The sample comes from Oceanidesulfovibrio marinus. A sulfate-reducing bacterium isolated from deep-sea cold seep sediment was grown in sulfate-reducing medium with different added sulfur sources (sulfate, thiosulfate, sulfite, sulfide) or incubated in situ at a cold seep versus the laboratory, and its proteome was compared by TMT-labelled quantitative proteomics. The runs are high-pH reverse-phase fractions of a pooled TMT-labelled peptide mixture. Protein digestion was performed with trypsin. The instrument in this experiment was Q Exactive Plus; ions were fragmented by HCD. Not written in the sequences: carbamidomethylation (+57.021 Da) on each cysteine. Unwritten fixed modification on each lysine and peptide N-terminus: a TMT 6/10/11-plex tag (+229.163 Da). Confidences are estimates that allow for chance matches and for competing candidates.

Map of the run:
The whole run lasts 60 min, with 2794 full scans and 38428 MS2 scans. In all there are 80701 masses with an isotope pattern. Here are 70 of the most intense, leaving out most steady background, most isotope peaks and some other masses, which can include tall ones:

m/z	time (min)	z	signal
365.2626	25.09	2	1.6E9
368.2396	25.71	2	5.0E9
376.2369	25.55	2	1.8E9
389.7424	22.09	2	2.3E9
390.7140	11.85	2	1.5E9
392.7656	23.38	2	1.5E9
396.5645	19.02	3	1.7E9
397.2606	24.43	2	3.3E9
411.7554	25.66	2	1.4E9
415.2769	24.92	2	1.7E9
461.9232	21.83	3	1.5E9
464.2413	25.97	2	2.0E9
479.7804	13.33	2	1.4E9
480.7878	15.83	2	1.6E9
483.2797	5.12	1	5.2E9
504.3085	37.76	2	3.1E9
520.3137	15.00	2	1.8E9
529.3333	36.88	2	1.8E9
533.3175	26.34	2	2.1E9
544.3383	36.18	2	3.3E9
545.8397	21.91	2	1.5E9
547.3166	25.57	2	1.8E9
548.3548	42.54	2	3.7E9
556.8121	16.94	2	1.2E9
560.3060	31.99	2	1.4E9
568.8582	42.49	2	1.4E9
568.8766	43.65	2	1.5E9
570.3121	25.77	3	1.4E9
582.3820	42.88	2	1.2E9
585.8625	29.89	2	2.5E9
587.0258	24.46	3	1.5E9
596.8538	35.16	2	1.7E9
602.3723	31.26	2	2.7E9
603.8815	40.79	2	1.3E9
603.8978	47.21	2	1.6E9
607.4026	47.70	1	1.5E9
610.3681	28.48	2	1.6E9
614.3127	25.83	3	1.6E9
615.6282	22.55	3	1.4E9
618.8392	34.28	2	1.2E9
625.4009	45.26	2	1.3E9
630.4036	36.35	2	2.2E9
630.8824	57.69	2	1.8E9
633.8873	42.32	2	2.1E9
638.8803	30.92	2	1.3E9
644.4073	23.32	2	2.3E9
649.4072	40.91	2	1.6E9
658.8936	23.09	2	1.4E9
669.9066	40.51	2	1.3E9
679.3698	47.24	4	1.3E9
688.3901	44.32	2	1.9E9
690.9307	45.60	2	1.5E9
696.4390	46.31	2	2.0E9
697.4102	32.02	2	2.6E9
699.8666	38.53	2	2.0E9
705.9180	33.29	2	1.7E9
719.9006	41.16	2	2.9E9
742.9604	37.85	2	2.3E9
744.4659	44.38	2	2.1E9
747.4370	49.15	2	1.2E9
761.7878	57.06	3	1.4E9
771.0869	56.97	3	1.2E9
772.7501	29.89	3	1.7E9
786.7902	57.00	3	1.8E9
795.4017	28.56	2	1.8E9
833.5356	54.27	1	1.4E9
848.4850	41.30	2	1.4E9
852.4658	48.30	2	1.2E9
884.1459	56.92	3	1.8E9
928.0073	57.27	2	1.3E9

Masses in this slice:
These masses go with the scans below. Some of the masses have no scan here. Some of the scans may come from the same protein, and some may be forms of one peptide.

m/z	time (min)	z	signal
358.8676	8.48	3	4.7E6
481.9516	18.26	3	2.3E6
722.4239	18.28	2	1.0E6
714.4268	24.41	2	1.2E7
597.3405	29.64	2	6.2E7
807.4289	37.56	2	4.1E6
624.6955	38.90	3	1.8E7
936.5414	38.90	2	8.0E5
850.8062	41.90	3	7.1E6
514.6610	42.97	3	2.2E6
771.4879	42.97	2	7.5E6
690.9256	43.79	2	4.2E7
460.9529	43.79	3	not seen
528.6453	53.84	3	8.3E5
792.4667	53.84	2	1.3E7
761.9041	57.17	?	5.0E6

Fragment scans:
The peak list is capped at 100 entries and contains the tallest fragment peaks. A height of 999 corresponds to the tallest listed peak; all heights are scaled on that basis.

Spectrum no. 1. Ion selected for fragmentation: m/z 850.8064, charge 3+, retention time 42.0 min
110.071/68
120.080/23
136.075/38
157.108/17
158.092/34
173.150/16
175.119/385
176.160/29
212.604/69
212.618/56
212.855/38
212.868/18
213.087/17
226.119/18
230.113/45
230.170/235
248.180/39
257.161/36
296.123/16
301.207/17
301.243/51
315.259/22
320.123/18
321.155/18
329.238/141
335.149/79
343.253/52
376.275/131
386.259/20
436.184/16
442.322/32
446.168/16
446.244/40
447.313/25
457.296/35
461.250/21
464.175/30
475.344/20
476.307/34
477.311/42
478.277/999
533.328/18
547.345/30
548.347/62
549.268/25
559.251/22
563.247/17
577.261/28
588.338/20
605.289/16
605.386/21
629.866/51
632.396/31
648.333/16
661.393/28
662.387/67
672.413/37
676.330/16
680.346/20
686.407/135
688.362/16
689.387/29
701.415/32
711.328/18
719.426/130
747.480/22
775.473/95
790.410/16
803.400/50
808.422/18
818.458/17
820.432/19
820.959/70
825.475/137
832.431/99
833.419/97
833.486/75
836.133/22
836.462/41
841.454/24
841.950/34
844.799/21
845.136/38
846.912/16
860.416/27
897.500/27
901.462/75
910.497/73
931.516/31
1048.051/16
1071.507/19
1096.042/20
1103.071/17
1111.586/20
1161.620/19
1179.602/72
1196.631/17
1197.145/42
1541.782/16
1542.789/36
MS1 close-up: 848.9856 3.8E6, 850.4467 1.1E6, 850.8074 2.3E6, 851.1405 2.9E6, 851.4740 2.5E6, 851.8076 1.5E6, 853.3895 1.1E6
Rank 1: VQMTPDKLPGDITGTSIYR, probability 0.99
Fragment assignments: [(175.119, "y1+"), (230.170, "intact tag"), (329.238, "b1+"), (825.475, "y13++"), (686.407, "b8++"), (901.462, "b6+"), (910.497, "y8+"), (1179.602, "y11+"), (820.959, "b11++"), (301.243, "a1+"), (629.866, "b7++"), (845.136, "precursor-NH3+++"), (136.075, "immonium Y"), (457.296, "b2+"), (158.092, "y1-NH3+"), (931.516, "y15++"), (689.387, "b4+"), (661.393, "a4+"), (844.799, "precursor-H2O+++"), (1111.586, "y18++"), (588.338, "b3+"), (321.155, "y2-NH3+"), (157.108, "y1-H2O+"), (1103.071, "y18-NH3++")]

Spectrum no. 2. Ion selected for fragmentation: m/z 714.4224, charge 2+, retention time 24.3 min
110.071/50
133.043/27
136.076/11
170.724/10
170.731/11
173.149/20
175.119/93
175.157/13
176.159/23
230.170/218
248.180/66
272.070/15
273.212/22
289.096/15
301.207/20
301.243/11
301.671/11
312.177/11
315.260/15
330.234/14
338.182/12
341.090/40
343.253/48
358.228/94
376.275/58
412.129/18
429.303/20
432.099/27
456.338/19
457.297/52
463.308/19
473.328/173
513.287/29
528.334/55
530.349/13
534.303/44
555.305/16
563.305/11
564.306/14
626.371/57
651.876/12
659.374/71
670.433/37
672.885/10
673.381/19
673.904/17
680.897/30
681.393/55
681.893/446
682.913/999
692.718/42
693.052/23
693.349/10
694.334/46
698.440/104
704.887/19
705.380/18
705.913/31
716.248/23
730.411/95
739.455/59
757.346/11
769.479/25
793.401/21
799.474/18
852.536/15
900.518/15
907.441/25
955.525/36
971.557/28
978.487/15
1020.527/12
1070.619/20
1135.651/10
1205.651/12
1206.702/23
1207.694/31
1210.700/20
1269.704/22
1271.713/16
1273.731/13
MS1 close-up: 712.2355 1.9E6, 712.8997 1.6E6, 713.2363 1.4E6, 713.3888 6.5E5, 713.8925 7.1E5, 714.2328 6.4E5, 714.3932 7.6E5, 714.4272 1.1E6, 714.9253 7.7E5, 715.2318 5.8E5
Rank 1: QVAMAPQPK, probability 0.90
Fragment assignments: [(230.170, "intact tag"), (473.328, "y2+"), (698.440, "y4+"), (730.411, "b5+"), (358.228, "b1+"), (659.374, "b4+"), (376.275, "y1+"), (528.334, "b3+"), (457.297, "b2+"), (955.525, "b7+"), (705.913, "precursor-NH3++"), (971.557, "y7+"), (769.479, "y5+"), (1070.619, "y8+"), (429.303, "a2+"), (900.518, "y6+"), (330.234, "a1+")]

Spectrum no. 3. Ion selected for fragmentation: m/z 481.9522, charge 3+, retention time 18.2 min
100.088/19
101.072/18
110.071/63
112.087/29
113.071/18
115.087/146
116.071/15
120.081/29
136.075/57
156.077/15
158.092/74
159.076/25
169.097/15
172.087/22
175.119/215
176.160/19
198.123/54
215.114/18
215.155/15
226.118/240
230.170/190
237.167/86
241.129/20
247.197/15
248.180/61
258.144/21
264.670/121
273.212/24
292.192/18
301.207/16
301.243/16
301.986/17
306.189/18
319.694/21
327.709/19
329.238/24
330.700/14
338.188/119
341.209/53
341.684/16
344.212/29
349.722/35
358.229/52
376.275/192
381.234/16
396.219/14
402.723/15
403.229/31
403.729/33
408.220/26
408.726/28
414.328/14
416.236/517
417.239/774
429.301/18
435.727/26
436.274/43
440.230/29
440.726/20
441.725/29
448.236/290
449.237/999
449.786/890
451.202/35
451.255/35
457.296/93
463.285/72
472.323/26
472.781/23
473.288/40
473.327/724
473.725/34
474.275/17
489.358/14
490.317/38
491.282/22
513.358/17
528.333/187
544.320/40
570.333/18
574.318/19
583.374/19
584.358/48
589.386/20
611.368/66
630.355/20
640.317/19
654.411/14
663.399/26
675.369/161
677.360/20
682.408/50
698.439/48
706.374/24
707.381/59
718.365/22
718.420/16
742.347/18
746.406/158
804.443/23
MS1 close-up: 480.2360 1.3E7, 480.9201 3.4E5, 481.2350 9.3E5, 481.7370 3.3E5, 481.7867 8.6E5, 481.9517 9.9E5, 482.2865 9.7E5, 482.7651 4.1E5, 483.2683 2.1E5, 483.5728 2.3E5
Relative to scan 2, this peptide measures about 16.00 Da heavier. Shared peaks include that scan's b1+, b2+, b3+, y1+, y2+ and y4+. Shifted by that mass: that scan's b4+ to 675.369, b5+ to 746.406.
Rank 1: QVAM[Oxidation]APQPK, probability 0.99
Fragment assignments: [(473.327, "y2+"), (376.275, "y1+"), (230.170, "intact tag"), (528.333, "b3+"), (675.369, "b4+"), (746.406, "b5+"), (457.296, "b2+"), (237.167, "y2++"), (611.368, "b4-CH4SO+"), (341.209, "y4-NH3++"), (358.229, "b1+"), (682.408, "b5-CH4SO+"), (698.439, "y4+"), (584.358, "y3-NH3+"), (349.722, "y4++"), (583.374, "y3-H2O+"), (101.072, "immonium Q"), (429.301, "a2+")]

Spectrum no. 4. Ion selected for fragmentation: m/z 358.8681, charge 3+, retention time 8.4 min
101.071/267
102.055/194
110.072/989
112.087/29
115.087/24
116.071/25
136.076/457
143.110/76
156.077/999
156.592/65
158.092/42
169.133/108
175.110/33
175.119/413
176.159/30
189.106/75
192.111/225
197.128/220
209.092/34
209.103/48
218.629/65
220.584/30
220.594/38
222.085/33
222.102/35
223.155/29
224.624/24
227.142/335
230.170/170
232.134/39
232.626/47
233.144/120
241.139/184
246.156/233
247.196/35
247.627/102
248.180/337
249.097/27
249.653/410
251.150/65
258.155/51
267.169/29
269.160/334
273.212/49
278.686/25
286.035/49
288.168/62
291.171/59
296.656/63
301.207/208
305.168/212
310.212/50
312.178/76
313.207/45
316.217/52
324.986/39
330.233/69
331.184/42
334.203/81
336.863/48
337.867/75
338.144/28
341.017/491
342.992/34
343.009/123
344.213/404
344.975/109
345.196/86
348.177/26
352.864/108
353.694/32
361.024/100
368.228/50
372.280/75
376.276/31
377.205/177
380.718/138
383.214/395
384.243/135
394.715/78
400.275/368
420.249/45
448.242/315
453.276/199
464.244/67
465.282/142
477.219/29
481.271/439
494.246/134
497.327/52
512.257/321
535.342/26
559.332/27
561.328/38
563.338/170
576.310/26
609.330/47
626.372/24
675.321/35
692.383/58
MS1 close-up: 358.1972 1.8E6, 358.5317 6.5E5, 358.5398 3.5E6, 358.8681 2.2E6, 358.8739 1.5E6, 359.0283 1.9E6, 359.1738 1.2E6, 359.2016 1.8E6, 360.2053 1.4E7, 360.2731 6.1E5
Rank 1: AVYEHAR, probability 0.99
Fragment assignments: [(110.072, "immonium H"), (136.076, "immonium Y"), (175.119, "y1+"), (383.214, "y3+"), (400.275, "b2+"), (512.257, "y4+"), (246.156, "y2+"), (192.111, "y3++"), (301.207, "b1+"), (102.055, "immonium E"), (230.170, "intact tag"), (563.338, "b3+"), (494.246, "y4-H2O+"), (352.864, "precursor-H2O+++"), (247.627, "y4-H2O++"), (372.280, "a2+"), (692.383, "b4+"), (273.212, "a1+"), (158.092, "y1-NH3+"), (675.321, "y5+"), (112.087, "immonium R-NH3"), (338.144, "EHA internal"), (535.342, "a3+")]

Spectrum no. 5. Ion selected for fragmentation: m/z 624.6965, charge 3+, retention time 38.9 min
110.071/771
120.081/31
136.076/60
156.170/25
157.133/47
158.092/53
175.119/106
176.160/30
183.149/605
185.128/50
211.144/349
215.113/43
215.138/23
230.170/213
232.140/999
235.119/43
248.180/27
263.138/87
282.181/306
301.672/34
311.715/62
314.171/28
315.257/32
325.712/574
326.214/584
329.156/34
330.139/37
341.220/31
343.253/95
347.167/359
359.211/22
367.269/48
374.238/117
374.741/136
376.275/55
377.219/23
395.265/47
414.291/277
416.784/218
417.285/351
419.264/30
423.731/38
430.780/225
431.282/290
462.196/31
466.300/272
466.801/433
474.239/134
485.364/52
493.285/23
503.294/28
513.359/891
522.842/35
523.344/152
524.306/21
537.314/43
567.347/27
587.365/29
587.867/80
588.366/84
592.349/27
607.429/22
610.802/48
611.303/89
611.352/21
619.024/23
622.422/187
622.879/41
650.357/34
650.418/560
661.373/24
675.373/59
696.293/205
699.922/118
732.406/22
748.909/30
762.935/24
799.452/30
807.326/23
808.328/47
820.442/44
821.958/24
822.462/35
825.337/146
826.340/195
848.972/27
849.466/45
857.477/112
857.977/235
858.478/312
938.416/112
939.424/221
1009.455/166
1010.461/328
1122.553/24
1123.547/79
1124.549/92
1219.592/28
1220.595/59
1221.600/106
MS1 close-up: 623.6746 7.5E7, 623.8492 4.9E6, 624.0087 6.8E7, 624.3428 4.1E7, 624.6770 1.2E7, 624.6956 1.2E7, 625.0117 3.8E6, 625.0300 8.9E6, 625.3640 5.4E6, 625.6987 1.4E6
Rank 1: EDIKEFEFK, probability 0.90
Fragment assignments: [(230.170, "intact tag"), (523.344, "y2+"), (474.239, "b2+"), (699.922, "y7++"), (675.373, "b7++"), (376.275, "y1+"), (537.314, "b5++"), (120.081, "immonium F"), (799.452, "y4+"), (748.909, "b8++"), (619.024, "precursor-NH3+++"), (359.211, "b1+")]

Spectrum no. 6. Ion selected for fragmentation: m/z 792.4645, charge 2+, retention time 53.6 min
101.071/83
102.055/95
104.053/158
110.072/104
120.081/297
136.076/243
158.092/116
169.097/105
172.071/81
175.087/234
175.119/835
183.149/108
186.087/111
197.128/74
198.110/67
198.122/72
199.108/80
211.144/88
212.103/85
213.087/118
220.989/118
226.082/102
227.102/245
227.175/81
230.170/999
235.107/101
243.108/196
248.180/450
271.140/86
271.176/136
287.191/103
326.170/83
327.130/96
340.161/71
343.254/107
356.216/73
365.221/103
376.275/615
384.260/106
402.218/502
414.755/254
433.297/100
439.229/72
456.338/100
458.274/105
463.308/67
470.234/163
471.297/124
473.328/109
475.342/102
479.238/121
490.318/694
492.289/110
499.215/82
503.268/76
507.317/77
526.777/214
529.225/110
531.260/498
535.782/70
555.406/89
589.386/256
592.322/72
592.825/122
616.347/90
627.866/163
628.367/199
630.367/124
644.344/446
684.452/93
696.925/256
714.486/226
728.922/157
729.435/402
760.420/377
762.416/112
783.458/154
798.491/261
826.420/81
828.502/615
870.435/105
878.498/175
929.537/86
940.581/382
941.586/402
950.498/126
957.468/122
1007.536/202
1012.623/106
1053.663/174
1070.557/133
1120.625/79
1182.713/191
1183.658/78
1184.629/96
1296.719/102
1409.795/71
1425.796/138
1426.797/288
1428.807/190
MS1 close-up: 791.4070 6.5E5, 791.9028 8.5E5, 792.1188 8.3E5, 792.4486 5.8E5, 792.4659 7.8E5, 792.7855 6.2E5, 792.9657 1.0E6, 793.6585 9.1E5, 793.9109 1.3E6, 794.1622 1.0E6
Rank 1: GDELPESLLLLR, probability 0.99
Fragment assignments: [(230.170, "intact tag"), (175.119, "y1+"), (402.218, "b2+"), (531.260, "b3+"), (644.344, "b4+"), (941.586, "y8+ 13C"), (940.581, "y8+"), (714.486, "y6+"), (1182.713, "y10+"), (1053.663, "y9+"), (783.458, "precursor-H2O++"), (271.176, "y2-NH3+"), (1070.557, "b8+"), (957.468, "b7+"), (158.092, "y1-NH3+"), (384.260, "y3-NH3+"), (870.435, "b6+"), (287.191, "b1+"), (1296.719, "b10+"), (102.055, "immonium E"), (616.347, "a4+"), (503.268, "a3+"), (1409.795, "b11+")]

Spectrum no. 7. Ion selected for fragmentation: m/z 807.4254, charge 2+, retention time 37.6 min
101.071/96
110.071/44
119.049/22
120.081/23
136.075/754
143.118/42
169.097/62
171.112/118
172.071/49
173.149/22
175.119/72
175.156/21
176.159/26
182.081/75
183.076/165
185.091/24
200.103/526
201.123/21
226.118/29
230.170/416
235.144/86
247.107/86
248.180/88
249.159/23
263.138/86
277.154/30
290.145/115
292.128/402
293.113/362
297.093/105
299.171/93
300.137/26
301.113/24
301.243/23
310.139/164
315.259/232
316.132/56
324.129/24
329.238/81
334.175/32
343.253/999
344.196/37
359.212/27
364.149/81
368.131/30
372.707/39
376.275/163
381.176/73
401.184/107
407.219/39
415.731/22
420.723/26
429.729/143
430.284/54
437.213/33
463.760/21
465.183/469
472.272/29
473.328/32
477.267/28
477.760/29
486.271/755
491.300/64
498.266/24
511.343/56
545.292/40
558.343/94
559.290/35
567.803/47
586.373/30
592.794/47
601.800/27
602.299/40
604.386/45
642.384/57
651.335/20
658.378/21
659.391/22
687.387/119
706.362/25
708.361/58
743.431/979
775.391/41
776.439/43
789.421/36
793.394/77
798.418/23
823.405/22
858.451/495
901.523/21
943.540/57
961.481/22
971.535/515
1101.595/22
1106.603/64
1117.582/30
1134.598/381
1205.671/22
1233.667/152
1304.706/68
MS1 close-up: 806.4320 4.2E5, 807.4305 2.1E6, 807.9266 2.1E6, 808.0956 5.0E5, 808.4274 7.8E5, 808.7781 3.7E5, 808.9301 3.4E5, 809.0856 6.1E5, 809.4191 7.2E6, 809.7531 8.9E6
Rank 1: VTQEGNLYVAQY, probability 0.99
Fragment assignments: [(136.075, "immonium Y"), (971.535, "b7+"), (858.451, "b6+"), (230.170, "intact tag"), (292.128, "y2-H2O+"), (1134.598, "b8+"), (293.113, "y2-NH3+"), (310.139, "y2+"), (1233.667, "b9+"), (687.387, "b4+"), (101.071, "immonium Q"), (558.343, "b3+"), (299.171, "VAQ internal"), (329.238, "b1+"), (364.149, "y3-NH3+"), (182.081, "y1+"), (381.176, "y3+"), (1304.706, "b10+"), (1106.603, "a8+"), (943.540, "a7+"), (430.284, "b2+"), (334.175, "YVA internal"), (301.113, "EGN internal"), (301.243, "a1+"), (798.418, "precursor-H2O++"), (659.391, "a4+"), (1205.671, "a9+")]

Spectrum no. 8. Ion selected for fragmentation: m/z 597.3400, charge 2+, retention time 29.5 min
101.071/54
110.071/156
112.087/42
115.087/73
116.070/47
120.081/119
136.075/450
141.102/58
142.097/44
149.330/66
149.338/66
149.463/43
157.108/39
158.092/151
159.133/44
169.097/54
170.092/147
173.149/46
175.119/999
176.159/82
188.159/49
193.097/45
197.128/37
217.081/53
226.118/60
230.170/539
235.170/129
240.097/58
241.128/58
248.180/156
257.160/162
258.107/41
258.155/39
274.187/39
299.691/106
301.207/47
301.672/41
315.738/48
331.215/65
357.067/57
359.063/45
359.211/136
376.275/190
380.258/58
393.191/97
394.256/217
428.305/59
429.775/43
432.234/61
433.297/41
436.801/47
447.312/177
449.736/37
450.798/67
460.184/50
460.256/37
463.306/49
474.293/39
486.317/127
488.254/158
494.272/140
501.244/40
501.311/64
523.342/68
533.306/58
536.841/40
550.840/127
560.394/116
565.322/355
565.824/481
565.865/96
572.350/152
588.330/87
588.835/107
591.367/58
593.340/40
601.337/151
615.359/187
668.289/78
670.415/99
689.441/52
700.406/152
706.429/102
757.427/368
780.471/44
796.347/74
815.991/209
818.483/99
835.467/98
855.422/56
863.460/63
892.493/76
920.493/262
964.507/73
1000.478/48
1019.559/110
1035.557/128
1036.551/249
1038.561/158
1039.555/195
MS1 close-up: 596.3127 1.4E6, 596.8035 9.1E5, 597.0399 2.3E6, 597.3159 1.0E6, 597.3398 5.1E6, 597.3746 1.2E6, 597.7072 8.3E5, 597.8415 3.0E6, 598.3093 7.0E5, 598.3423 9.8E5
Rank 1: EELVGYVR, probability 0.99
Fragment assignments: [(175.119, "y1+"), (230.170, "intact tag"), (136.075, "immonium Y"), (757.427, "b5+"), (920.493, "b6+"), (257.160, "y2-NH3+"), (488.254, "b2+"), (700.406, "b4+"), (158.092, "y1-NH3+"), (601.337, "b3+"), (494.272, "y4+"), (359.211, "b1+"), (1019.559, "b7+"), (588.835, "precursor-H2O++ 13C"), (706.429, "y6+"), (835.467, "y7+"), (588.330, "precursor-H2O++"), (892.493, "a6+"), (331.215, "a1+"), (112.087, "immonium R-NH3"), (593.340, "y5+"), (274.187, "y2+"), (157.108, "y1-H2O+"), (460.256, "a2+")]

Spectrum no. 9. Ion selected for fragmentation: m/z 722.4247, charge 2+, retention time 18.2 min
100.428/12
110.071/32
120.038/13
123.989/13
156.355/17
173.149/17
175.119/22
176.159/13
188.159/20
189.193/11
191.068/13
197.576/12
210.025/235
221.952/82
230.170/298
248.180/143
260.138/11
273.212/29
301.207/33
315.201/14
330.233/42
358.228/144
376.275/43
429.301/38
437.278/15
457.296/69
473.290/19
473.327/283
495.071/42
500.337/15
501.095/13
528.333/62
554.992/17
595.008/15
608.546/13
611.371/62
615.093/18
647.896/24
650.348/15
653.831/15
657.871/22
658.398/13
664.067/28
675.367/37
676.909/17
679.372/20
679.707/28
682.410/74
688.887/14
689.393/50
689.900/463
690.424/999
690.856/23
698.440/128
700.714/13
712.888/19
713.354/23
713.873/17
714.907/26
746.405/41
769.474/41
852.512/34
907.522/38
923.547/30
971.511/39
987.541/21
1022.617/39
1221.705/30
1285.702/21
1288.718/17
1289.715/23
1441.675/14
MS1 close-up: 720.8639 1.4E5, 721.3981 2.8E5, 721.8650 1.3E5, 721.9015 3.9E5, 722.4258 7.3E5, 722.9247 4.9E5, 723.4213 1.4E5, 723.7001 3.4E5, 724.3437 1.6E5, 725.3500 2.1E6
Same neutral mass as scan 3, in a different charge state and at about the same time. Shared peaks include scan 3's b1+, b2+, b3+, b4+, b5+, y1+, y2+ and y4+.
Rank 1: QVAM[Oxidation]APQPK, probability 0.99
Fragment assignments: [(690.424, "precursor-CH4SO++"), (230.170, "intact tag"), (473.327, "y2+"), (358.228, "b1+"), (698.440, "y4+"), (682.410, "b5-CH4SO+"), (457.296, "b2+"), (528.333, "b3+"), (611.371, "b4-CH4SO+"), (376.275, "y1+"), (330.233, "a1+"), (746.405, "b5+"), (769.474, "y5+"), (971.511, "b7+"), (1022.617, "y8-CH4SO+"), (907.522, "b7-CH4SO+"), (429.301, "a2+"), (675.367, "b4+"), (852.512, "y6-CH4SO+"), (923.547, "y7-CH4SO+"), (987.541, "y7+"), (500.337, "a3+")]

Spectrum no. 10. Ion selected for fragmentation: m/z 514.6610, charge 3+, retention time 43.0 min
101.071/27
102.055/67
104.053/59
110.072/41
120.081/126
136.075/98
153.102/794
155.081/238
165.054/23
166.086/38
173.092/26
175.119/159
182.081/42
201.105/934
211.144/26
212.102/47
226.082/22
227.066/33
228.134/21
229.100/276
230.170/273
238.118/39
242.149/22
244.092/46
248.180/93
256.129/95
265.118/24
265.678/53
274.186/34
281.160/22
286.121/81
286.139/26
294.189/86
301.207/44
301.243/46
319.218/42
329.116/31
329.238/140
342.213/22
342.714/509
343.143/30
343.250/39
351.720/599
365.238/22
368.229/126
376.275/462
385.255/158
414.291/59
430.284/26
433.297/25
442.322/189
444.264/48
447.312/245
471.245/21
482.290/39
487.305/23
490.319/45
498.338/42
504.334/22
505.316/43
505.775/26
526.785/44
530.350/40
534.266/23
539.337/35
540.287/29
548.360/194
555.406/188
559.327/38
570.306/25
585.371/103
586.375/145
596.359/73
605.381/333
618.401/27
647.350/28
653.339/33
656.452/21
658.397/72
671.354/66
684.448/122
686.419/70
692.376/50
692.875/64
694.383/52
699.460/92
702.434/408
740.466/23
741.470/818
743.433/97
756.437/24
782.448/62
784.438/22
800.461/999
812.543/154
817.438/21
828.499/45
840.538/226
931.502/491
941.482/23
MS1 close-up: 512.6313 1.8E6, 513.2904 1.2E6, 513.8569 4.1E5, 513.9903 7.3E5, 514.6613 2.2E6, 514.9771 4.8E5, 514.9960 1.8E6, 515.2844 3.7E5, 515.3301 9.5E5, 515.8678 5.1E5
Rank 1: VLLEGVPGTAK, probability 0.99
Fragment assignments: [(741.470, "b5+"), (351.720, "y5++"), (342.714, "y5-H2O++"), (376.275, "y1+"), (702.434, "y5+"), (605.381, "y4+"), (230.170, "intact tag"), (447.312, "y2+"), (840.538, "b6+"), (548.360, "y3+"), (442.322, "b2+"), (555.406, "b3+"), (812.543, "a6+"), (329.238, "b1+"), (684.448, "b4+"), (256.129, "PGT internal"), (294.189, "y4-H2O++"), (102.055, "immonium E"), (265.678, "y3-H2O++"), (301.243, "a1+"), (530.350, "y3-H2O+"), (238.118, "PGT-H2O internal"), (286.139, "EGV internal"), (430.284, "y2-NH3+"), (656.452, "a4+")]

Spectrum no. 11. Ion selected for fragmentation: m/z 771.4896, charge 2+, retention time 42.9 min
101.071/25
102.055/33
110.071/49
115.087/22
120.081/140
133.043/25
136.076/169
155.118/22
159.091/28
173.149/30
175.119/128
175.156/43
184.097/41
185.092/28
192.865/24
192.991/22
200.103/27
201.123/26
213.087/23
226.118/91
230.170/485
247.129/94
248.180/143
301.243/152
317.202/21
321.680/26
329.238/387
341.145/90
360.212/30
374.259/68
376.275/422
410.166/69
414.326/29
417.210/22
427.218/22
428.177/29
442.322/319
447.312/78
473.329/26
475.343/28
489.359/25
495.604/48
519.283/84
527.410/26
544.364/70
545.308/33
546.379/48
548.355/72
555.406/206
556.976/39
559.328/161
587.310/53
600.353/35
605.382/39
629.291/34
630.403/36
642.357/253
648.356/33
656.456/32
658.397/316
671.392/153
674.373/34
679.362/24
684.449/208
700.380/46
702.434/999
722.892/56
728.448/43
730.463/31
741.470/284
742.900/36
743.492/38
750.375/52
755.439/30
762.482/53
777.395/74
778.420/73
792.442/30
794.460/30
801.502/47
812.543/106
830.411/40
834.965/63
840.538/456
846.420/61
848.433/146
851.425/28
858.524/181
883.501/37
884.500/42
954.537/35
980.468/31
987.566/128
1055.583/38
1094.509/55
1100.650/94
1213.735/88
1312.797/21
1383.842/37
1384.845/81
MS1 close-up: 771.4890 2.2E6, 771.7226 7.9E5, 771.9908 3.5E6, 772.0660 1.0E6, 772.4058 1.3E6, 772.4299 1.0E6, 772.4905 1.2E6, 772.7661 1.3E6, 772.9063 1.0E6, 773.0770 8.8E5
Same neutral mass as scan 10, at another charge and at about the same time. The peaks in common include that scan's b4+, b5+, b6+, y1+, y2+, y3+, y4+ and y5+.
Rank 1: VLLEGVPGTAK, probability 0.99
Fragment assignments: [(702.434, "y5+"), (230.170, "intact tag"), (840.538, "b6+"), (376.275, "y1+"), (329.238, "b1+"), (442.322, "b2+"), (741.470, "b5+"), (684.449, "b4+"), (555.406, "b3+"), (858.524, "y7+"), (301.243, "a1+"), (987.566, "y8+"), (812.543, "a6+"), (1100.650, "y9+"), (1213.735, "y10+"), (447.312, "y2+"), (548.355, "y3+"), (762.482, "precursor-H2O++"), (801.502, "y6+"), (605.382, "y4+"), (102.055, "immonium E"), (656.456, "a4+"), (414.326, "a2+"), (527.410, "a3+")]

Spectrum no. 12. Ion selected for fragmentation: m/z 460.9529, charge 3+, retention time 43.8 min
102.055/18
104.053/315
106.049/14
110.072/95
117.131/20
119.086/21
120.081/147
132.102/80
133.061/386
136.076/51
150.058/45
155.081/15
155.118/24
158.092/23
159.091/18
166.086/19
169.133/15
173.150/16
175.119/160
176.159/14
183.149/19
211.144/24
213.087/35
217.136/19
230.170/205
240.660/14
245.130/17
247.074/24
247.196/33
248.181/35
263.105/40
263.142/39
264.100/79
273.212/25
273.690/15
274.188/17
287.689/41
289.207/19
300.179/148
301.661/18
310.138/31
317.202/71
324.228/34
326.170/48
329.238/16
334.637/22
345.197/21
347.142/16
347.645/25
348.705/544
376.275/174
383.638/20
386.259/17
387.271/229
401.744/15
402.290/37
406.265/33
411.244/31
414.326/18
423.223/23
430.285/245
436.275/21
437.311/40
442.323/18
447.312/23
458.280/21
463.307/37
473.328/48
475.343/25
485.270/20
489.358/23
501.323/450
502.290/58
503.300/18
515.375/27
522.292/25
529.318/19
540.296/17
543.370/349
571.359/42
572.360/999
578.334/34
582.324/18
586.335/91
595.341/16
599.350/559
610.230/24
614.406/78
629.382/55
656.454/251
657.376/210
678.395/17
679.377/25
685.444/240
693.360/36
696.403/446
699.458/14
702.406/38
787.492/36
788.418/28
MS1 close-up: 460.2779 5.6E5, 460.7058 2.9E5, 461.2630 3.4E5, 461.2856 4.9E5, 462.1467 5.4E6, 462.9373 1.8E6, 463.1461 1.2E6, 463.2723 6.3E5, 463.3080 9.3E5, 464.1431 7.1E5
Rank 1: SLAALPPDLVR, probability 0.99
Fragment assignments: [(572.360, "b4+"), (599.350, "y5+"), (348.705, "y6++"), (501.323, "b3+"), (696.403, "y6+"), (430.285, "b2+"), (685.444, "b5+"), (387.271, "y3+"), (230.170, "intact tag"), (175.119, "y1+"), (300.179, "y5++"), (317.202, "b1+"), (326.170, "PDL internal"), (473.328, "a3+"), (402.290, "a2+"), (213.087, "PD internal"), (310.138, "PPD internal"), (679.377, "y6-NH3+"), (522.292, "PPDLV internal"), (211.144, "LP internal"), (423.223, "LPPD internal"), (158.092, "y1-NH3+"), (485.270, "y4-NH3+"), (183.149, "LP-CO internal"), (289.207, "a1+"), (582.324, "y5-NH3+"), (274.188, "y2+"), (678.395, "y6-H2O+")]

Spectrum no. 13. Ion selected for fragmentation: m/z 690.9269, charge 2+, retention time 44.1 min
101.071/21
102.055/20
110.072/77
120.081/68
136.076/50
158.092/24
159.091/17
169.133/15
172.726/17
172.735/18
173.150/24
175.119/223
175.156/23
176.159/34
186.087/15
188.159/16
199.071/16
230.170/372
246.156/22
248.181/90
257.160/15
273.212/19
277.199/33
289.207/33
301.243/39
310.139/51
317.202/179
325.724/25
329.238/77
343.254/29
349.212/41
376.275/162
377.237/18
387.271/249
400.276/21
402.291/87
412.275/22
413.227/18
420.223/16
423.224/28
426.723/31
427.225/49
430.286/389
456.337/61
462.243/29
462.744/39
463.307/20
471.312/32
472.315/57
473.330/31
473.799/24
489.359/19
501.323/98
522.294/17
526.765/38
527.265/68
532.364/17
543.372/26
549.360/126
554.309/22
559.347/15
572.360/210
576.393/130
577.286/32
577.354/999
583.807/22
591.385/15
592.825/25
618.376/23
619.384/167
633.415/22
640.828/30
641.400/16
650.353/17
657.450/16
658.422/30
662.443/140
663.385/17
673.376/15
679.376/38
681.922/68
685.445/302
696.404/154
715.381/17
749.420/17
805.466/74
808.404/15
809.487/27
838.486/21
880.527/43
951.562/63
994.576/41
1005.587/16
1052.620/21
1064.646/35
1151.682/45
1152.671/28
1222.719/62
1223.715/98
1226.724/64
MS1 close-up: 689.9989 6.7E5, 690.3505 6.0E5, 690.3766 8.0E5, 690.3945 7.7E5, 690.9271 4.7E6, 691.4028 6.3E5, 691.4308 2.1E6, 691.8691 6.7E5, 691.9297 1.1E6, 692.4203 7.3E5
The same neutral mass as scan 12, at another charge and at about the same time. Recurring here: that scan's b1+, b2+, b3+, b4+, b5+, y1+, y3+ and y6+.
Rank 1: SLAALPPDLVR, probability 0.99
Fragment assignments: [(430.286, "b2+"), (230.170, "intact tag"), (685.445, "b5+"), (387.271, "y3+"), (175.119, "y1+"), (572.360, "b4+"), (317.202, "b1+"), (696.404, "y6+"), (501.323, "b3+"), (402.291, "a2+"), (681.922, "precursor-H2O++"), (951.562, "y9+"), (310.139, "PPD internal"), (880.527, "y8+"), (994.576, "b8+"), (679.376, "y6-NH3+"), (1064.646, "y10+"), (289.207, "a1+"), (473.330, "a3+"), (423.224, "LPPD internal"), (809.487, "y7+"), (158.092, "y1-NH3+"), (412.275, "b2-H2O+"), (522.294, "PPDLV internal"), (657.450, "a5+"), (257.160, "y2-NH3+")]

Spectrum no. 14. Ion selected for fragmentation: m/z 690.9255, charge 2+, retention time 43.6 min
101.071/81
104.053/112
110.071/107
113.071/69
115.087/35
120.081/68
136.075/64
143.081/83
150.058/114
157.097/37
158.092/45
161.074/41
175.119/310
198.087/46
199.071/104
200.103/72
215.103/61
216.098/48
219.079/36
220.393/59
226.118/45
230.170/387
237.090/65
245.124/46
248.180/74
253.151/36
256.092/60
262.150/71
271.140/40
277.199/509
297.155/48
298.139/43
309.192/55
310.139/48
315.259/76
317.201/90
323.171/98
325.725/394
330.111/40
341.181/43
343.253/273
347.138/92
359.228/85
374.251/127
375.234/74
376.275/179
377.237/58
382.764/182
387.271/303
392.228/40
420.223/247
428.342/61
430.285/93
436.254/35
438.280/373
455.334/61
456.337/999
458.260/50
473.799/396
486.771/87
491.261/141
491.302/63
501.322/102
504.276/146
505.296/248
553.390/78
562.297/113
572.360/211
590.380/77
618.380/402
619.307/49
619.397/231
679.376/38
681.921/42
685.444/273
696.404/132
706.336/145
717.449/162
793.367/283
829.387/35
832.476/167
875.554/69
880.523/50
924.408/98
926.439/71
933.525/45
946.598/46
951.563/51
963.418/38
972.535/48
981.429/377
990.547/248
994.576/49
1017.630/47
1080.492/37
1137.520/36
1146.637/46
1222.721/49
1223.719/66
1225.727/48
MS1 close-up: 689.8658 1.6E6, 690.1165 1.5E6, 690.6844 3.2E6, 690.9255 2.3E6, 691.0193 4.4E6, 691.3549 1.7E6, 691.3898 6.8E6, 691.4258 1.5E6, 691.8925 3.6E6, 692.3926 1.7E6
The same neutral mass as scan 12, at another charge and at about the same time. The peaks in common include that scan's b1+, b2+, b3+, b4+, b5+, y1+, y3+ and y6+.
Rank 1: SLAALPPDLVR, probability 0.90
Fragment assignments: [(230.170, "intact tag"), (175.119, "y1+"), (387.271, "y3+"), (685.444, "b5+"), (572.360, "b4+"), (696.404, "y6+"), (501.322, "b3+"), (430.285, "b2+"), (317.201, "b1+"), (951.563, "y9+"), (880.523, "y8+"), (994.576, "b8+"), (158.092, "y1-NH3+"), (681.921, "precursor-H2O++"), (679.376, "y6-NH3+")]
Probable co-eluting peptide: FQIVDTGVGMSSDEISR [z=3] - y2+ 262.150, y3+ 375.234, y4+ 504.276, b2+ 505.296, b3+ 618.380, y5+ 619.307, y6+ 706.336, b4+ 717.449, y7+ 793.367, b5+ 832.476, y8+ 924.408, b6+ 933.525, y9+ 981.429, b7+ 990.547, y10+ 1080.492, y11+ 1137.520, b9+ 1146.637

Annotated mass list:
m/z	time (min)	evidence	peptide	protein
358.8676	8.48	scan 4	AVYEHAR	TolA protein (A0ABX6NFF7)
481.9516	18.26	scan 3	QVAM[Oxidation]APQPK	TolA protein (A0ABX6NFF7)
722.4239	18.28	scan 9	QVAM[Oxidation]APQPK	TolA protein (A0ABX6NFF7)
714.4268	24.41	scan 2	QVAMAPQPK	TolA protein (A0ABX6NFF7)
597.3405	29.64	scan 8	EELVGYVR	MoxR family ATPase (A0ABX6NA22)
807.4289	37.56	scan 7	VTQEGNLYVAQY	TolA protein (A0ABX6NFF7)
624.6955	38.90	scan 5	EDIKEFEFK	MoxR family ATPase (A0ABX6NA22)
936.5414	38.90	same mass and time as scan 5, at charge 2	EDIKEFEFK	MoxR family ATPase (A0ABX6NA22)
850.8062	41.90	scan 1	VQMTPDKLPGDITGTSIYR	MoxR family ATPase (A0ABX6NA22)
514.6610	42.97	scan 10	VLLEGVPGTAK	MoxR family ATPase (A0ABX6NA22)
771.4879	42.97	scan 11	VLLEGVPGTAK	MoxR family ATPase (A0ABX6NA22)
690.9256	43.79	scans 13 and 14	SLAALPPDLVR	TolA protein (A0ABX6NFF7)
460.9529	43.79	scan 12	SLAALPPDLVR	TolA protein (A0ABX6NFF7)
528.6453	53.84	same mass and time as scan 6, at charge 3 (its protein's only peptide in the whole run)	GDELPESLLLLR	Glycosyltransferase family 9 protein (A0ABX6NEZ8) (rests on one peptide)
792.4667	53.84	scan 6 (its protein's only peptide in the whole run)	GDELPESLLLLR	Glycosyltransferase family 9 protein (A0ABX6NEZ8) (rests on one peptide)
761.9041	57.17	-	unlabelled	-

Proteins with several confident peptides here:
- Scans 1, 5, 8, 10 and 11: 4 peptides of MoxR family ATPase (E8L03_00260, A0ABX6NA22). These scans cover residues 38-48, 66-93 and 223-230 of its 315 residues.
- Scans 2, 3, 4, 7, 9, 12, 13 and 14: 4 peptides of TolA protein (E8L03_06080, A0ABX6NFF7). These scans cover residues 15-21, 77-87, 241-249 and 310-321 of its 390 residues.